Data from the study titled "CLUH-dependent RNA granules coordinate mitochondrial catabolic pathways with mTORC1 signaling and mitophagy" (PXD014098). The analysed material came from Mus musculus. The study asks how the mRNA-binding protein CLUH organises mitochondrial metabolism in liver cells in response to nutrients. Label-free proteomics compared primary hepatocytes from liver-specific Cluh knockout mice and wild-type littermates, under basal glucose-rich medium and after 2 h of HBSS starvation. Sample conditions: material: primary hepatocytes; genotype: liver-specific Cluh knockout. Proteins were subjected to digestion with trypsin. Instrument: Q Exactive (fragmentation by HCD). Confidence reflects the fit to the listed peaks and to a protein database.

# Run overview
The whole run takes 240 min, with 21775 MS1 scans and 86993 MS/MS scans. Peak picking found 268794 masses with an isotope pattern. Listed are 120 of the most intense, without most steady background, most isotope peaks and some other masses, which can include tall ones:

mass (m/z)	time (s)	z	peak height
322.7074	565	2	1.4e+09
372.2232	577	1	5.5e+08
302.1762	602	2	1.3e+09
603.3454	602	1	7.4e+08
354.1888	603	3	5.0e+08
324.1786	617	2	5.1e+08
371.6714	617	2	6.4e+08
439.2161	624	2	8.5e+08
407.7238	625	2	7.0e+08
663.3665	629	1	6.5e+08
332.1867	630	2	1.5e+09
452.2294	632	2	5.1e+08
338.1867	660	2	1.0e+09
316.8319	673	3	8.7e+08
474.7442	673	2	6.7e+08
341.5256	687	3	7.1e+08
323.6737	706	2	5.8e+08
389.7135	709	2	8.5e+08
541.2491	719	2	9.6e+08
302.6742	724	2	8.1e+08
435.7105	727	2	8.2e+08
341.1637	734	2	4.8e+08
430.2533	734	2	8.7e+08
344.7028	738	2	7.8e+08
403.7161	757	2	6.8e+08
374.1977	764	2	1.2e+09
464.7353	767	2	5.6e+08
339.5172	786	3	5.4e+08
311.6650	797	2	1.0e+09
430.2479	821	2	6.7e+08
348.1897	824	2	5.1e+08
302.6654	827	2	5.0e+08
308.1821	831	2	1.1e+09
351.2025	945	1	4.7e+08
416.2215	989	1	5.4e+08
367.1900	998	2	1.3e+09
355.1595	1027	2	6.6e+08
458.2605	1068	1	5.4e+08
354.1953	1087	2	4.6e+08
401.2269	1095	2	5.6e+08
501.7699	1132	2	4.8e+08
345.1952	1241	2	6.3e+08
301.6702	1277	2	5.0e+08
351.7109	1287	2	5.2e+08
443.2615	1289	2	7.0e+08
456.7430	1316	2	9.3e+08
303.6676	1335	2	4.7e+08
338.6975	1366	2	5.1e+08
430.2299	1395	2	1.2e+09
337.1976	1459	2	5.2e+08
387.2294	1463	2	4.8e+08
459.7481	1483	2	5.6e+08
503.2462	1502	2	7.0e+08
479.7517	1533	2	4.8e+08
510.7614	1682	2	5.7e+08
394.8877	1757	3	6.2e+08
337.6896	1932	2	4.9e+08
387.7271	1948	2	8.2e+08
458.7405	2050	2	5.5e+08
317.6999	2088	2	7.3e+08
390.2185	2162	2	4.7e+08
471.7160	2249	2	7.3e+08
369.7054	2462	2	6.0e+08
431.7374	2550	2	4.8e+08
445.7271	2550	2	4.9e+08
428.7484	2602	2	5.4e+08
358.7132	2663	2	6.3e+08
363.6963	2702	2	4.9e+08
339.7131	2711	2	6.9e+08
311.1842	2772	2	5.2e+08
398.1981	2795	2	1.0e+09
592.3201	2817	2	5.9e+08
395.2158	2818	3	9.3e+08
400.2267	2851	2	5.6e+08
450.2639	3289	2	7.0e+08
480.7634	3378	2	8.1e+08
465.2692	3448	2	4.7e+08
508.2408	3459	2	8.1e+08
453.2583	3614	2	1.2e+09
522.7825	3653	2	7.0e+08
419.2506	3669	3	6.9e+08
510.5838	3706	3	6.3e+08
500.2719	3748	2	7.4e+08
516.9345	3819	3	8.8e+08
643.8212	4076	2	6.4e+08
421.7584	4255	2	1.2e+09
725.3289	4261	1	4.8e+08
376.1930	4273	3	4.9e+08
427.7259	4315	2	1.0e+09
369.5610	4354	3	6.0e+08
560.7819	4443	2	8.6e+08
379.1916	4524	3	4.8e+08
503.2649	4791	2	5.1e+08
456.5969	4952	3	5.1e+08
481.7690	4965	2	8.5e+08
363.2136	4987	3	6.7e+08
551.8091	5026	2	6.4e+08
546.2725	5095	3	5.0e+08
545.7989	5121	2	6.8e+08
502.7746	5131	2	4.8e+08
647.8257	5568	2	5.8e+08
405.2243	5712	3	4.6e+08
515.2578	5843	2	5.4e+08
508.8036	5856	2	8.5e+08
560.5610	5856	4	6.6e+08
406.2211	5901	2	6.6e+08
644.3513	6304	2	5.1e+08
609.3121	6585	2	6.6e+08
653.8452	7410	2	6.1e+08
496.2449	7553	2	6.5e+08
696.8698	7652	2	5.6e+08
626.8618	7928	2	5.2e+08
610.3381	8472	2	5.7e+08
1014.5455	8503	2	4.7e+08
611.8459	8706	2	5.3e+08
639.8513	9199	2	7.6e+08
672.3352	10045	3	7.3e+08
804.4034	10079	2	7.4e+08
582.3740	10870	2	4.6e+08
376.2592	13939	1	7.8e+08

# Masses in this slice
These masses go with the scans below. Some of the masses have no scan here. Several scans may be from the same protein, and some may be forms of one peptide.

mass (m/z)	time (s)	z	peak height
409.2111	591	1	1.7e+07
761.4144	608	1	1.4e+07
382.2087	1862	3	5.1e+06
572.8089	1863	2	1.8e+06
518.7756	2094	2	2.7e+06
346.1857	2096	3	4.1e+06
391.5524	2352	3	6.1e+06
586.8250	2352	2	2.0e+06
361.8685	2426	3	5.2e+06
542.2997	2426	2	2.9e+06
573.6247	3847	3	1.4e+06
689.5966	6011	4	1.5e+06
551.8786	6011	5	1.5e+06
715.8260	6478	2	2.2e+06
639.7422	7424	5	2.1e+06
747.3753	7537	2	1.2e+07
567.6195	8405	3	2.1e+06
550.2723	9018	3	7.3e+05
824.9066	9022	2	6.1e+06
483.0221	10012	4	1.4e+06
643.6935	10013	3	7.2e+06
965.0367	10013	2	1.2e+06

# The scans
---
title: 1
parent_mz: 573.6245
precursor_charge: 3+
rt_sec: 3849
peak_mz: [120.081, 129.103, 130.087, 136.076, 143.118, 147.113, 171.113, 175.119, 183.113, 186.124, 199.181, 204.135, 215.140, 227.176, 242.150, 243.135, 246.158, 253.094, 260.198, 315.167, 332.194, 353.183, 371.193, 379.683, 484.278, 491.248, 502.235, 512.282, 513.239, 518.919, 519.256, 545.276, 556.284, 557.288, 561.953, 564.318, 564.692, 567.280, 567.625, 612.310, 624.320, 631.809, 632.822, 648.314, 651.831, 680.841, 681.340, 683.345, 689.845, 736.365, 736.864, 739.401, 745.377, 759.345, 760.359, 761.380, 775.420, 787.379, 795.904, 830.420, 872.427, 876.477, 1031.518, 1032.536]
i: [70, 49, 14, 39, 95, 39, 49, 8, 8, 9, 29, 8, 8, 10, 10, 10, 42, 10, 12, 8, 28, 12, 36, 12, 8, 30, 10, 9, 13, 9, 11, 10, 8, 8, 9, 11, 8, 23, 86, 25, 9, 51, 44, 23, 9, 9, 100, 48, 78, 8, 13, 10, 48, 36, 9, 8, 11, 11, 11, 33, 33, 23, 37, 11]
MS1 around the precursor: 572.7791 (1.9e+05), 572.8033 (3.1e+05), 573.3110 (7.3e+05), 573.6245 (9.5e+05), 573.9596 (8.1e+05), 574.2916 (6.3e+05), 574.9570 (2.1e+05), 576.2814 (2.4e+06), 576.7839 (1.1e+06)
Labelled peaks:
567.625 → parent-H2O³⁺
120.081 → Imm-F
129.103 → y1-H2O
683.345 → y6
147.113 → y1
136.076 → Imm-Y
371.193 → int(EQL)
759.345 → b6-NH3
830.420 → y7
872.427 → b7-NH3
332.194 → int(LFA)
612.310 → y5
648.314 → b5
130.087 → y1-NH3
513.239 → y4
379.683 → b6-H2O²⁺
353.183 → int(EQL-H2O)
787.379 → y13-NH3²⁺
795.904 → y13²⁺
502.235 → b4-NH3
545.276 → b9-H2O²⁺
651.831 → b11-H2O²⁺
Top hit: QAYREQLFAVNHDK
Probability correct: 99%
Runners-up: none close

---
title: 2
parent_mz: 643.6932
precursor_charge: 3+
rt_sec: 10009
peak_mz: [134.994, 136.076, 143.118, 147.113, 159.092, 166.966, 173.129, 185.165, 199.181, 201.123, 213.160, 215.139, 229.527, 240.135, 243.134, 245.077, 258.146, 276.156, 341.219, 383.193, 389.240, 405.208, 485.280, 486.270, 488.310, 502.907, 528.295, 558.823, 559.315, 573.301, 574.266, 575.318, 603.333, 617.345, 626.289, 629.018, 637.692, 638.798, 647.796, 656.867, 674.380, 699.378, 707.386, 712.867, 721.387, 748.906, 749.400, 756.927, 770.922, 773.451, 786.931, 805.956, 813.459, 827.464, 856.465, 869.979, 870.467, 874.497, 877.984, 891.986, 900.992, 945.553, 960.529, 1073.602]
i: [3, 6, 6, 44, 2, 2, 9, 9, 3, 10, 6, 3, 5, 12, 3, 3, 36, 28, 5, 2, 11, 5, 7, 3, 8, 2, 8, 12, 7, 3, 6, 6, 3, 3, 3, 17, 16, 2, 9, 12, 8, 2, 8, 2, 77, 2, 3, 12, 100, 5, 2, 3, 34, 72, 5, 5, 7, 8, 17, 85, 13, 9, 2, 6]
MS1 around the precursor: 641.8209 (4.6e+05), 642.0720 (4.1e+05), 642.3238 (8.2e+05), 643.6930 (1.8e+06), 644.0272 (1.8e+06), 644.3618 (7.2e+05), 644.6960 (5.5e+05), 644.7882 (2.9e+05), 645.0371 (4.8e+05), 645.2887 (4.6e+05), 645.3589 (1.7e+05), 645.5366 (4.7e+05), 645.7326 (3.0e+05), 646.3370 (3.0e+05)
Labelled peaks:
770.922 → b13²⁺
891.986 → b15²⁺
721.387 → b12²⁺
827.464 → b14²⁺
147.113 → y1
258.146 → y2-H2O
276.156 → y2
637.692 → parent-H2O³⁺
558.823 → y9²⁺
656.867 → b11²⁺
389.240 → y3
201.123 → b2
173.129 → a2
185.165 → int(LV-CO)
488.310 → y4
485.280 → b8²⁺
213.160 → int(LV)
856.465 → y14-NH3²⁺
486.270 → b4
617.345 → y5
215.139 → int(TI)
243.134 → int(EL)
960.529 → y8
712.867 → b12-NH3²⁺
786.931 → y13²⁺
Top hit: TVRELVDRTIEEVIEK
Probability correct: 99%
Runners-up: none close

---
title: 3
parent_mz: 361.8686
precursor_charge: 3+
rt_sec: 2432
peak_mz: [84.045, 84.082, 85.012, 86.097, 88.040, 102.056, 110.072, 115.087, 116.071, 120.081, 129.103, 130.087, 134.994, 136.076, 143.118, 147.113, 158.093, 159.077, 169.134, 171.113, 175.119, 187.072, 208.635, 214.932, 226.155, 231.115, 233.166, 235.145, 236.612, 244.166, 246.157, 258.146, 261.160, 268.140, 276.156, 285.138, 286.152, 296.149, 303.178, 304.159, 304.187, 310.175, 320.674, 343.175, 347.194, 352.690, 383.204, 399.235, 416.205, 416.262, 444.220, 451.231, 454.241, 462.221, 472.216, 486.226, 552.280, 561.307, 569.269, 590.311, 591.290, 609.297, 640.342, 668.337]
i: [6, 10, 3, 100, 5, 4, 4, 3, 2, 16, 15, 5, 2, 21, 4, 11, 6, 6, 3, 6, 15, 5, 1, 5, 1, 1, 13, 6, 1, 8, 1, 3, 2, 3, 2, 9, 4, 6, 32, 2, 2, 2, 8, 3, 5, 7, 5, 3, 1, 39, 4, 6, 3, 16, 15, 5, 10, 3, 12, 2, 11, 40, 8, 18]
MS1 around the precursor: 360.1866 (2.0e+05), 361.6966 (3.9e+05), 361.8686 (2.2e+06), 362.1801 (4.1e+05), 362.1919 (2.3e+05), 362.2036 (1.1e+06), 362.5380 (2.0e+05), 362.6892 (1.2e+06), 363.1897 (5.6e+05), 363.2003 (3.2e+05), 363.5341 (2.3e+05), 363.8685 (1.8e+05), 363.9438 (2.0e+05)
Labelled peaks:
86.097 → Imm-L/I
416.262 → y4
303.178 → y3
668.337 → b6
472.216 → b4
175.119 → y1
569.269 → b5
285.138 → b5²⁺
640.342 → a6
171.113 → int(IG)
159.077 → a2
158.093 → y1-NH3
84.045 → Imm-E-H2O
383.204 → int(REP)
187.072 → b2
88.040 → a1
143.118 → int(IG-CO)
286.152 → y3-NH3
444.220 → a4
102.056 → Imm-E
454.241 → int(AREP)
343.175 → b3
399.235 → y4-NH3
208.635 → y4²⁺
236.612 → b4²⁺
246.157 → y2
Top hit: DAREPVIGAR
Probability correct: 99%
Runners-up: none close

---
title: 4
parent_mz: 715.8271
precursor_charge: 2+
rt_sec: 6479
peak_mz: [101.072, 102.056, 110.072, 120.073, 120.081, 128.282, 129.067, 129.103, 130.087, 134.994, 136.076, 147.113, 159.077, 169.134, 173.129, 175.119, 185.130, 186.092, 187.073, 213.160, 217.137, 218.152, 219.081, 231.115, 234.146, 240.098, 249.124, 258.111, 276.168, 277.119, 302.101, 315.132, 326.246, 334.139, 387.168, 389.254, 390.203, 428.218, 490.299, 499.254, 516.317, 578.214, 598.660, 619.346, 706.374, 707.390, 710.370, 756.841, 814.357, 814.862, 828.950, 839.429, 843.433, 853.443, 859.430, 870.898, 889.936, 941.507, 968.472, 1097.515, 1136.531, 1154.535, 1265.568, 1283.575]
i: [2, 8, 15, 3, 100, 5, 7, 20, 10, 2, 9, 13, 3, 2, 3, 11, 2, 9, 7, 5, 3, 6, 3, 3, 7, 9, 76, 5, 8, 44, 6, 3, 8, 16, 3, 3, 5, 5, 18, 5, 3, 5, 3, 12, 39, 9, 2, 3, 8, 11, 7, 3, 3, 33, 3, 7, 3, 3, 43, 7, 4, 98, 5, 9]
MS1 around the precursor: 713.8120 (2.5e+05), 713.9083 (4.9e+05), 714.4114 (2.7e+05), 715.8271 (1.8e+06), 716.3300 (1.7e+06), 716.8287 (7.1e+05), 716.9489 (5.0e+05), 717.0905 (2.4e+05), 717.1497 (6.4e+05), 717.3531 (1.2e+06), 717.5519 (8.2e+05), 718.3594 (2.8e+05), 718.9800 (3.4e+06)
Labelled peaks: nothing assigned
Top hit: none found

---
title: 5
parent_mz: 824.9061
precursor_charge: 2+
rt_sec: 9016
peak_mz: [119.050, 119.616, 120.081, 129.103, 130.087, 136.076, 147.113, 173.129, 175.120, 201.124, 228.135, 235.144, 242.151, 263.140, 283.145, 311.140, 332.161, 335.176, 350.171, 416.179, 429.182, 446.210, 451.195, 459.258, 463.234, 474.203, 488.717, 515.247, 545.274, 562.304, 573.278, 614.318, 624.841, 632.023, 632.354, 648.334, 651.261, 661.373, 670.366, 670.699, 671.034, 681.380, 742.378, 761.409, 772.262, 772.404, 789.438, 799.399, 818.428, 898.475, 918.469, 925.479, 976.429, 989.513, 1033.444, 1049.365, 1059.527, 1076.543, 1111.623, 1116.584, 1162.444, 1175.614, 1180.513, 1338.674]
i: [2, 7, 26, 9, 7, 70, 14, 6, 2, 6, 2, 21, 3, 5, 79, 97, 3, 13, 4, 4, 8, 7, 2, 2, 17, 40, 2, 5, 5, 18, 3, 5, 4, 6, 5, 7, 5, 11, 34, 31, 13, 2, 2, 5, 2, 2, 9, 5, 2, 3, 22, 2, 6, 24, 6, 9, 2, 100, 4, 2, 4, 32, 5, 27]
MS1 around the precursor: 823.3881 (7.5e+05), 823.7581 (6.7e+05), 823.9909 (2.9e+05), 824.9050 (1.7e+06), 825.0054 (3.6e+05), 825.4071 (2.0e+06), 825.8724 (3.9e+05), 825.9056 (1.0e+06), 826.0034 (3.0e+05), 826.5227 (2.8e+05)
Labelled peaks:
1076.543 → y10
311.140 → b2
283.145 → a2
136.076 → Imm-Y
474.203 → b3
1175.614 → y11
1338.674 → y12
120.081 → Imm-F
989.513 → y9
918.469 → y8
235.144 → int(YV-CO)
562.304 → y5
463.234 → y4
147.113 → y1
335.176 → y3
661.373 → y6
789.438 → y7
129.103 → y1-H2O
130.087 → y1-NH3
446.210 → a3
263.140 → int(YV)
545.274 → y5-NH3
350.171 → int(YVS)
416.179 → int(SAEQ)
573.278 → b4
332.161 → int(YVS-H2O)
1059.527 → y10-NH3
228.135 → int(QV)
772.404 → y7-NH3
Top hit: YFYVSAEQVVQGMK
Probability correct: 99%
Runners-up: none close

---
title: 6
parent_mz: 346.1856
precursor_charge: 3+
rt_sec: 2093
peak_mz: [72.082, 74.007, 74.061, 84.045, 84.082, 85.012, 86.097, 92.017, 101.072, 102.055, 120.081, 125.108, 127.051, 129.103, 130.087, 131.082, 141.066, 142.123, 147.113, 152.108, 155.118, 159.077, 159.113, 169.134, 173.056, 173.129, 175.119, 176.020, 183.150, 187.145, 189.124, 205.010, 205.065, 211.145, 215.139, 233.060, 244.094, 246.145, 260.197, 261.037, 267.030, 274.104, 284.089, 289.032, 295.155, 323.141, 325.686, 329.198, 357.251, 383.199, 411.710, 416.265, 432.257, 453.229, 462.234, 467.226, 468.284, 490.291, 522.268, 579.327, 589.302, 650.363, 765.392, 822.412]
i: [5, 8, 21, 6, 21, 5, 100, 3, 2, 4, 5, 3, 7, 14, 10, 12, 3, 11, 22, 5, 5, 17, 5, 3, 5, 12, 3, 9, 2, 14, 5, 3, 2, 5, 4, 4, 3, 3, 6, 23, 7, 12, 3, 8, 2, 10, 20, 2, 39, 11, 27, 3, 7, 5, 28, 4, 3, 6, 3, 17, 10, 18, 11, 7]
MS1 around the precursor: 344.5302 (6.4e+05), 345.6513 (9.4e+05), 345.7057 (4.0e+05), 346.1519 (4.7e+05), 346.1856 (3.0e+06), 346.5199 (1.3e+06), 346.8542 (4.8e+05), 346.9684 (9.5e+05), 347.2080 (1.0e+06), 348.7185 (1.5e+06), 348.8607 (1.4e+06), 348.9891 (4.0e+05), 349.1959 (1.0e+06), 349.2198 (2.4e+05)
Labelled peaks:
86.097 → Imm-L/I
462.234 → y8²⁺
411.710 → y7²⁺
147.113 → y1
74.061 → y1²⁺
84.082 → Imm-K-NH3
325.686 → y5²⁺
650.363 → y5
159.077 → int(TG)
579.327 → y4
129.103 → y1-H2O
187.145 → a2
274.104 → int(TGD)
131.082 → int(TG-CO)
765.392 → y6
383.199 → y6²⁺
130.087 → y1-NH3
822.412 → y7
432.257 → y3
84.045 → Imm-E-H2O
120.081 → Imm-F
453.229 → y8-H2O²⁺
173.056 → int(GD)
215.139 → b2
102.055 → Imm-E
141.066 → int(TG-H2O)
244.094 → int(GDA)
Top hit: LTGDAFREK
Probability correct: 99%
Runners-up: none close

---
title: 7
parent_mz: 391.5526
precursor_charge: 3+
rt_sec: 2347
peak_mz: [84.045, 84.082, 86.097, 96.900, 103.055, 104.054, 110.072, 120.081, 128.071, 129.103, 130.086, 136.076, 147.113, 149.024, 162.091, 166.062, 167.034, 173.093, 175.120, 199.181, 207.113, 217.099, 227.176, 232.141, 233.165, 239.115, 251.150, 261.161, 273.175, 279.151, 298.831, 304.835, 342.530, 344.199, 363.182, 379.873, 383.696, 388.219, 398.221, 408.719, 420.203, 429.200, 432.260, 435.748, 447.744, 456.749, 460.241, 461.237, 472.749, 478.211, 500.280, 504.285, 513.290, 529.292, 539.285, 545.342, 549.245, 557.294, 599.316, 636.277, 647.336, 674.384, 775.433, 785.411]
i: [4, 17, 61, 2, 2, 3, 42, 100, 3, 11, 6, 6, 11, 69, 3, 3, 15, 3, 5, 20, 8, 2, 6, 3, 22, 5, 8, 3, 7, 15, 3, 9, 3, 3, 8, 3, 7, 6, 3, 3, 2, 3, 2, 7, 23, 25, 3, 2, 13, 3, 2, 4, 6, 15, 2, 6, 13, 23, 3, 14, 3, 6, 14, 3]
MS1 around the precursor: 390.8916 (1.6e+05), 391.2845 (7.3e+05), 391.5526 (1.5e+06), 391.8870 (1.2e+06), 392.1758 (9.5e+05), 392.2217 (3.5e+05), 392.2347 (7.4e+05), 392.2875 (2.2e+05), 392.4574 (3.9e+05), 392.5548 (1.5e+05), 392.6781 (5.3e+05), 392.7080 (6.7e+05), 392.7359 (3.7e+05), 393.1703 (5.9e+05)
Labelled peaks:
120.081 → Imm-F
86.097 → Imm-L/I
110.072 → Imm-H
456.749 → y7²⁺
447.744 → y7-H2O²⁺
233.165 → a2
84.082 → Imm-K-NH3
775.433 → y6
129.103 → y1-H2O
147.113 → y1
304.835 → y7³⁺
251.150 → int(LH)
273.175 → y4²⁺
130.086 → y1-NH3
513.290 → y8²⁺
545.342 → y4
388.219 → y6²⁺
674.384 → y5
239.115 → int(HT)
504.285 → y8-H2O²⁺
84.045 → Imm-E-H2O
398.221 → b3
261.161 → b2
342.530 → y8³⁺
500.280 → int(TEIR)
432.260 → y3
Top hit: FLHTEIREK
Probability correct: 99%
Runners-up: none close

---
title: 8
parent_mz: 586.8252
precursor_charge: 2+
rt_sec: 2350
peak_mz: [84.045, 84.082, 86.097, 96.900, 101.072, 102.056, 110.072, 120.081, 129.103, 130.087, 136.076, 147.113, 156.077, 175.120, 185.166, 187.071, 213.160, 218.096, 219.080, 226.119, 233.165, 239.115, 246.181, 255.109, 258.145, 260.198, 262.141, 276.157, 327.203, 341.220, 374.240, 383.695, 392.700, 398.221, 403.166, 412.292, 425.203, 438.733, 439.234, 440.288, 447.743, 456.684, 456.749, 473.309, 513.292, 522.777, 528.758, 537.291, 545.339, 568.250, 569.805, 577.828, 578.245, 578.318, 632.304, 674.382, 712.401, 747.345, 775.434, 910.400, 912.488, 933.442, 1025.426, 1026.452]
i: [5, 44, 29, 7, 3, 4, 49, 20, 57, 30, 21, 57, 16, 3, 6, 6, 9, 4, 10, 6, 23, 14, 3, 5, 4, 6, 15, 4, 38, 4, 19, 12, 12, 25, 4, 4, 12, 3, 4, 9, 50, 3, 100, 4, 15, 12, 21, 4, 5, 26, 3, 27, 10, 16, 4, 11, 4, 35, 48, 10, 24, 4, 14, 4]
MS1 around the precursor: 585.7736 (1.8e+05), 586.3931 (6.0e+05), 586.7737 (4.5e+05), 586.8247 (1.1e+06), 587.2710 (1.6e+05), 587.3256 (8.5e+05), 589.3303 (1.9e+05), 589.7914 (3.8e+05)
Same neutral mass as scan 7, at another charge and at about the same time. The peaks in common include that scan's b3, y1, y4, y5, y6, y7²⁺ and y8²⁺.
Labelled peaks:
456.749 → y7²⁺
129.103 → y1-H2O
147.113 → y1
447.743 → y7-H2O²⁺
110.072 → Imm-H
775.434 → y6
84.082 → Imm-K-NH3
130.087 → y1-NH3
86.097 → Imm-L/I
577.828 → parent-H2O²⁺
398.221 → b3
912.488 → y7
233.165 → a2
120.081 → Imm-F
578.318 → parent-NH3²⁺
513.292 → y8²⁺
239.115 → int(HT)
674.382 → y5
545.339 → y4
84.045 → Imm-E-H2O
258.145 → y2-H2O
276.157 → y2
102.056 → Imm-E
Top hit: FLHTEIREK
Probability correct: 99%
Runners-up: none close

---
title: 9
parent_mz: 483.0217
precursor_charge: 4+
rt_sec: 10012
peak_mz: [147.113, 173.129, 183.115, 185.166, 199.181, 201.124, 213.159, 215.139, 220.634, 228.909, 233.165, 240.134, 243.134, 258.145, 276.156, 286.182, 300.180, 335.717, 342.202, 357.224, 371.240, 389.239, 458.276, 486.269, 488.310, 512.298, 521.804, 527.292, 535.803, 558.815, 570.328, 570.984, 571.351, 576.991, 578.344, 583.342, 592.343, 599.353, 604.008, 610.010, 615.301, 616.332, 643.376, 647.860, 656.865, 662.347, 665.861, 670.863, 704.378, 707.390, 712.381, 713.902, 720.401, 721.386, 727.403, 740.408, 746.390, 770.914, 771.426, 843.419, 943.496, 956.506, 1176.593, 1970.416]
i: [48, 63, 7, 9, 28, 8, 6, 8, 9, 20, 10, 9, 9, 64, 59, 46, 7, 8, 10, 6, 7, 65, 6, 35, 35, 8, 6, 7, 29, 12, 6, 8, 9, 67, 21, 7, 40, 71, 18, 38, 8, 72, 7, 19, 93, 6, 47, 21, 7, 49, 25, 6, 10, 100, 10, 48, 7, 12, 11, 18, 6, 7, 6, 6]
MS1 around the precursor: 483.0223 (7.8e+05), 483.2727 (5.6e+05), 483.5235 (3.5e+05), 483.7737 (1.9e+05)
The same neutral mass as scan 2, in a different charge state and at about the same time. Shared peaks include that scan's b11²⁺, b12²⁺, b13²⁺, y1, y2, y3, y4 and y9²⁺.
Labelled peaks:
721.386 → b12²⁺
656.865 → b11²⁺
616.332 → y10²⁺
599.353 → b5
576.991 → y14³⁺
389.239 → y3
258.145 → y2-H2O
173.129 → a2
276.156 → y2
147.113 → y1
665.861 → y11²⁺
592.343 → b10²⁺
610.010 → y15³⁺
488.310 → y4
486.269 → b4
535.803 → b9²⁺
712.381 → b12-H2O²⁺
647.860 → b11-H2O²⁺
558.815 → y9²⁺
770.914 → b13²⁺
342.202 → int(ELV)
243.134 → int(EL)
185.166 → int(LV-CO)
215.139 → int(TI)
201.124 → b2
746.390 → y6
300.180 → b5²⁺
183.115 → b2-H2O
527.292 → b9-NH3²⁺
583.342 → b10-H2O²⁺
371.240 → int(RTI)
713.902 → y12-NH3²⁺
943.496 → y8-NH3
213.159 → int(LV)
357.224 → b3
458.276 → a4
Top hit: TVRELVDRTIEEVIEK
Probability correct: 99%
Runners-up: none close

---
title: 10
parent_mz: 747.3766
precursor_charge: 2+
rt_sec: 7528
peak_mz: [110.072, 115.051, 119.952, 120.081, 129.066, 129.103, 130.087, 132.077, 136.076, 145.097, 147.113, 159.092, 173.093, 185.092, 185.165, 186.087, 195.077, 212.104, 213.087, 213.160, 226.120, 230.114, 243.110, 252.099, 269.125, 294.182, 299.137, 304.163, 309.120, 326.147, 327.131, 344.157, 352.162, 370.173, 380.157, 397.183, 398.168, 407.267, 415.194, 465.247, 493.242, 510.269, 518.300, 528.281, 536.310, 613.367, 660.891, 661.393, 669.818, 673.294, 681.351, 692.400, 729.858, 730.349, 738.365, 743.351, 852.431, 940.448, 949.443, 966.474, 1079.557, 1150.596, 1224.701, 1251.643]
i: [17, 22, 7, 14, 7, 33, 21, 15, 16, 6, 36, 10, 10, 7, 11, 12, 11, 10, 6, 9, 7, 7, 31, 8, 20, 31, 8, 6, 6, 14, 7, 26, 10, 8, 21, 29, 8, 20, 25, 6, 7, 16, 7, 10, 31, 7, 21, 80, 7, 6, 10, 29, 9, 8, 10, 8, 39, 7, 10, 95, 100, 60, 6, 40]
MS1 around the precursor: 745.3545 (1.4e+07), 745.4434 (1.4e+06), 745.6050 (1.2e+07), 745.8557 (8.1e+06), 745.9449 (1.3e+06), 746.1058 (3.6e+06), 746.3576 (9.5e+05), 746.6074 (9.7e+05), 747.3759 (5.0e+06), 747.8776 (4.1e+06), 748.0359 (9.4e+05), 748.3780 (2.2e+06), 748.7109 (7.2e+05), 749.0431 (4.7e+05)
Labelled peaks: nothing assigned
Top hit: no confident match

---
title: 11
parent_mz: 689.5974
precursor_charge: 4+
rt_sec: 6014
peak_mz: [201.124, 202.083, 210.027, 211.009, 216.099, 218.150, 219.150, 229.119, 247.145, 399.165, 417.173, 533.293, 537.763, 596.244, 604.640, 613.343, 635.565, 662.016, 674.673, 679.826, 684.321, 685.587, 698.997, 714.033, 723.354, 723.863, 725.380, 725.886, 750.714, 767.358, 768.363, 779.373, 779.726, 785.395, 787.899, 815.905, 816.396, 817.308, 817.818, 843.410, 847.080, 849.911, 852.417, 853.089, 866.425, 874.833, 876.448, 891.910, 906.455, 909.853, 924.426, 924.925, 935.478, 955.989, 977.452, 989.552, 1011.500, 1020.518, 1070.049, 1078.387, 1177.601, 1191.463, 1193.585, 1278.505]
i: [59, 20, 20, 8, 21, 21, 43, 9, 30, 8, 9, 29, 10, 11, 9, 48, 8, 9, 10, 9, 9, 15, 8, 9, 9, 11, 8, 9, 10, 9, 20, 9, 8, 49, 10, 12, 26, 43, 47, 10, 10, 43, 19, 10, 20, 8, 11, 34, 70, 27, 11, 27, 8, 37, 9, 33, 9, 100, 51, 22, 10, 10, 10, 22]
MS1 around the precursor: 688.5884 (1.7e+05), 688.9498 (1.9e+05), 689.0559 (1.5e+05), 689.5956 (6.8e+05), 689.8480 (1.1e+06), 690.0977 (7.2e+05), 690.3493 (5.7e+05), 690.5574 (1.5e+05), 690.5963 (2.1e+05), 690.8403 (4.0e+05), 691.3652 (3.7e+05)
Labelled peaks:
1020.518 → y17²⁺
906.455 → y15²⁺
201.124 → b2
1070.049 → y18²⁺
785.395 → y13²⁺
849.911 → y14²⁺
955.989 → y16²⁺
852.417 → y22³⁺
1177.601 → y20²⁺
417.173 → int(SNSQ)
604.640 → y15³⁺
1011.500 → y17-H2O²⁺
Top hit: SISNSQVEVLENC(+57.02)GHSVVMERPRK
Probability correct: 90%
Runners-up: none close

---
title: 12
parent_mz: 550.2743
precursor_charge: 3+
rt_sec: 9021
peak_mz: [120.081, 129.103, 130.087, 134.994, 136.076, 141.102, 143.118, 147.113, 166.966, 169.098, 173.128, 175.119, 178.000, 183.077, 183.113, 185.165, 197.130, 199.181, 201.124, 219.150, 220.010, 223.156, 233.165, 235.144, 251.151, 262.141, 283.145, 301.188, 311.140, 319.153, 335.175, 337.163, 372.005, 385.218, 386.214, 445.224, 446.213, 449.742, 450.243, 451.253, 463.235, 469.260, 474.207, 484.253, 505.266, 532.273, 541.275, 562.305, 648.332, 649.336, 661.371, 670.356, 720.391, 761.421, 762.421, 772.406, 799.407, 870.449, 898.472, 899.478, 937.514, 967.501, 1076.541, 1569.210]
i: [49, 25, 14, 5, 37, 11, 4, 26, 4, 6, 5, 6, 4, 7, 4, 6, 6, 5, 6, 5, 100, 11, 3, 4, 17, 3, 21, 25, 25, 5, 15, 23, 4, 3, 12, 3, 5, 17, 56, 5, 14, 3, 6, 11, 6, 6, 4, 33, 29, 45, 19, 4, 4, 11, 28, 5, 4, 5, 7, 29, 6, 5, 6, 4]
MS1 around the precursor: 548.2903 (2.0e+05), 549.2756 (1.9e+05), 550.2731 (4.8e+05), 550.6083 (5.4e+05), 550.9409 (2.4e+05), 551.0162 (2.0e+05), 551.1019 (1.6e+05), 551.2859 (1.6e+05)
The same neutral mass as scan 5, at another charge and at about the same time. The peaks in common include that scan's b2, b3, y1, y3, y4, y5, y6 and y10.
Labelled peaks:
120.081 → Imm-F
136.076 → Imm-Y
562.305 → y5
147.113 → y1
129.103 → y1-H2O
311.140 → b2
283.145 → a2
661.371 → y6
335.175 → y3
130.087 → y1-NH3
463.235 → y4
474.207 → b3
1076.541 → y10
772.406 → y7-NH3
446.213 → a3
445.224 → y4-H2O
Top hit: YFYVSAEQVVQGMK
Probability correct: 99%
Runners-up: none close

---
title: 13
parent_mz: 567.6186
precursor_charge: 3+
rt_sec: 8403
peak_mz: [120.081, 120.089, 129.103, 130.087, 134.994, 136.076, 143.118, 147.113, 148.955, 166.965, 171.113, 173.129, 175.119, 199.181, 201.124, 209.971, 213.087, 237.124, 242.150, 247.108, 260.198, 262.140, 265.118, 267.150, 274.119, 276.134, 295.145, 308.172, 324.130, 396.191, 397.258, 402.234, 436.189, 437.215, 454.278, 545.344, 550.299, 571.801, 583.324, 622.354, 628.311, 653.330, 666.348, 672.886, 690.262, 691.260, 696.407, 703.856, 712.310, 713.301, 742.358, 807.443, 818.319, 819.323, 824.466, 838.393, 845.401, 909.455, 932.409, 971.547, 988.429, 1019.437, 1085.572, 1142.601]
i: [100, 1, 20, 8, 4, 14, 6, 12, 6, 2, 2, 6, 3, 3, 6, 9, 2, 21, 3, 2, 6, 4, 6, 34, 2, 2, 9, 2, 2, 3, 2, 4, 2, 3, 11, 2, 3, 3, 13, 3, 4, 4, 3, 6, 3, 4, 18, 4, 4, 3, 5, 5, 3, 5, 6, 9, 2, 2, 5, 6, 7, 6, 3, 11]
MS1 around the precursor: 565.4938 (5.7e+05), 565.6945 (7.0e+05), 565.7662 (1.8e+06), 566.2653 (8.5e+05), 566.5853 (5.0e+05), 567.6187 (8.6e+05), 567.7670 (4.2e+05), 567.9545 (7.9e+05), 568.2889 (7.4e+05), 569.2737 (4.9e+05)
Labelled peaks:
120.081 → Imm-F
267.150 → a2
237.124 → int(TY-CO)
129.103 → y1-H2O
696.407 → y6
136.076 → Imm-Y
583.324 → y5
147.113 → y1
1142.601 → y10
454.278 → y4
295.145 → b2
130.087 → y1-NH3
988.429 → b8-NH3
824.466 → y7
260.198 → y2
265.118 → int(TY)
807.443 → y7-NH3
703.856 → y12²⁺
712.310 → b6-H2O
653.330 → y11²⁺
571.801 → y10²⁺
396.191 → b3
713.301 → b6-NH3
1085.572 → y9
437.215 → int(LEGH)
242.150 → int(QL)
308.172 → int(GHL)
324.130 → int(EGH)
276.134 → int(FQ)
247.108 → int(TY-H2O)
397.258 → y3
Top hit: FFTYGNFQLEGHLK
Probability correct: 99%
Runners-up: none close

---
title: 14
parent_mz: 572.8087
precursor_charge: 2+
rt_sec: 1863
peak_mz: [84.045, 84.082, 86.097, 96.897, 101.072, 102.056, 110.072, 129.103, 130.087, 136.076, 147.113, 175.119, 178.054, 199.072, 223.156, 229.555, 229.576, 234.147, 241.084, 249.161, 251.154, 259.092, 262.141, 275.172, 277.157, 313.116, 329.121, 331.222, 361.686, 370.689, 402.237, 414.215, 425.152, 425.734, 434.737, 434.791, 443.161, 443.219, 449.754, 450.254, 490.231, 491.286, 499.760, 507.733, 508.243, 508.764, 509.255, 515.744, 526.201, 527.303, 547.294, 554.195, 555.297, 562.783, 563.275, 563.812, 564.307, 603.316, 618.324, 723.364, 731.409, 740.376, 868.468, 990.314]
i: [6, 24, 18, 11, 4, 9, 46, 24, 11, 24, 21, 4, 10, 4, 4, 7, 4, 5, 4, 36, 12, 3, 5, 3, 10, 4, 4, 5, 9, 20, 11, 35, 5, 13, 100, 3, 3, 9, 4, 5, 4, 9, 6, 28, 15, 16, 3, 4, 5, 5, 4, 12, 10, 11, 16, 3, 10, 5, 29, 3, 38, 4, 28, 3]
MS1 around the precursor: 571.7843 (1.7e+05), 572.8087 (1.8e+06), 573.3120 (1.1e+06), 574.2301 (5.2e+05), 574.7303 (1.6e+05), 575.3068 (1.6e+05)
Labelled peaks:
434.737 → y7²⁺
110.072 → Imm-H
731.409 → y6
249.161 → a2
414.215 → b3
618.324 → y5
868.468 → y7
129.103 → y1-H2O
84.082 → Imm-K-NH3
136.076 → Imm-Y
147.113 → y1
86.097 → Imm-L/I
425.734 → y7-H2O²⁺
251.154 → int(LH)
130.087 → y1-NH3
277.157 → b2
102.056 → Imm-E
491.286 → y8²⁺
84.045 → Imm-E-H2O
499.760 → b8²⁺
527.303 → b4
262.141 → y2
223.156 → int(LH-CO)
563.812 → parent-H2O²⁺
Top hit: YLHLAREDK
Probability correct: 99%
Runners-up: none close

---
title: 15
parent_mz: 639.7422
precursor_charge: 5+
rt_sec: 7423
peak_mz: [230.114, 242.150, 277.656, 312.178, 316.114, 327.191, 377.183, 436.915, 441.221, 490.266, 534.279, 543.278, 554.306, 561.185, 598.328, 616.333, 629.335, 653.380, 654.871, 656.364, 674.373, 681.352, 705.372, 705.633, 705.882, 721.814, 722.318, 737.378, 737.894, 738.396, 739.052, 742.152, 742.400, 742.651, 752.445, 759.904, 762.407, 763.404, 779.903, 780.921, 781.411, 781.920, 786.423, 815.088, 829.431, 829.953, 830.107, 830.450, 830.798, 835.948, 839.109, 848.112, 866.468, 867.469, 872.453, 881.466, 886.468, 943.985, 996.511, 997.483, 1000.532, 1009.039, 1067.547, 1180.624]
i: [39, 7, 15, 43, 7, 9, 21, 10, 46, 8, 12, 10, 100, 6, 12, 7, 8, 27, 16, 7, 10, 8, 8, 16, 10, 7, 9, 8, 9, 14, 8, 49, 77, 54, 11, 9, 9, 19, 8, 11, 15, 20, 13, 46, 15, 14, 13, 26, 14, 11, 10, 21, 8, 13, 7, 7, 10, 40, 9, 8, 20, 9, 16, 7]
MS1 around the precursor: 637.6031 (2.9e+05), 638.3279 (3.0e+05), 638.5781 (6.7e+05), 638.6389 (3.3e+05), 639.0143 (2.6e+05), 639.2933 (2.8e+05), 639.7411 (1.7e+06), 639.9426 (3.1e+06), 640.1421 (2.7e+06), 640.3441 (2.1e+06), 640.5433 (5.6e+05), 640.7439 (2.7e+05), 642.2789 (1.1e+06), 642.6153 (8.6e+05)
Labelled peaks:
554.306 → y4
815.088 → b22³⁺
441.221 → y3
312.178 → y2
943.985 → b17²⁺
230.114 → b2
653.380 → y5
377.183 → b3
848.112 → b23³⁺
1000.532 → b18²⁺
654.871 → y11²⁺
1067.547 → y9
277.656 → y4²⁺
867.469 → y7
786.423 → b14²⁺
534.279 → y9²⁺
598.328 → y10²⁺
752.445 → y6
835.948 → b15²⁺
436.915 → y11³⁺
886.468 → b16²⁺
327.191 → y5²⁺
996.511 → y8
316.114 → int(AED)
Top hit: TQFSDKPVQDRGLVVTDIKAEDVVLEHR
Probability correct: 99%
Runners-up: none close

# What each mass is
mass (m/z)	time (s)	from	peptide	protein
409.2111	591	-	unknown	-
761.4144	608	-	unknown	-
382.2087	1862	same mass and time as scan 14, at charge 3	YLHLAREDK	Pitrm1
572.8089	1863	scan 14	YLHLAREDK	Pitrm1
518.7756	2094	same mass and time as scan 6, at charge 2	LTGDAFREK	Txndc12
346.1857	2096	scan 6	LTGDAFREK	Txndc12
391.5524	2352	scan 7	FLHTEIREK	Pitrm1
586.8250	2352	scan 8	FLHTEIREK	Pitrm1
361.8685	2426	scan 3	DAREPVIGAR	Chid1
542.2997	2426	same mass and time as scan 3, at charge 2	DAREPVIGAR	Chid1
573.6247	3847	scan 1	QAYREQLFAVNHDK	Pitrm1
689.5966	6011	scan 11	SISNSQVEVLENC(+57.02)GHSVVMERPRK	Abhd6
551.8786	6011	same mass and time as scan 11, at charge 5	SISNSQVEVLENC(+57.02)GHSVVMERPRK	Abhd6
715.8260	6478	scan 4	unknown	-
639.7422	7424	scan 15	TQFSDKPVQDRGLVVTDIKAEDVVLEHR	Chid1
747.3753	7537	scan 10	unknown	-
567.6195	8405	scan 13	FFTYGNFQLEGHLK	Pitrm1
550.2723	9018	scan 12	YFYVSAEQVVQGMK	Txndc12
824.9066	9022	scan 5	YFYVSAEQVVQGMK	Txndc12
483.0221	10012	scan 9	TVRELVDRTIEEVIEK	Pitrm1
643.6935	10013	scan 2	TVRELVDRTIEEVIEK	Pitrm1
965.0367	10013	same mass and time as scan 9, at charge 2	TVRELVDRTIEEVIEK	Pitrm1

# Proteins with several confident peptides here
- Scans 1, 2, 7, 8, 9, 13 and 14: 5 peptides of Presequence protease, mitochondrial (Pitrm1, Q8K411). These scans cover residues 76-84, 265-278, 403-418, 893-901 and 986-999 of its 1036 residues.
- Scans 3 and 15: 2 peptides of Chitinase domain-containing protein 1 (Chid1, Q922Q9). These scans cover residues 38-65 and 311-320 of its 393 residues.
- Scans 5, 6 and 12: 2 peptides of Thioredoxin domain-containing protein 12 (Txndc12, Q9CQU0). These scans cover residues 137-150 and 156-164 of its 170 residues.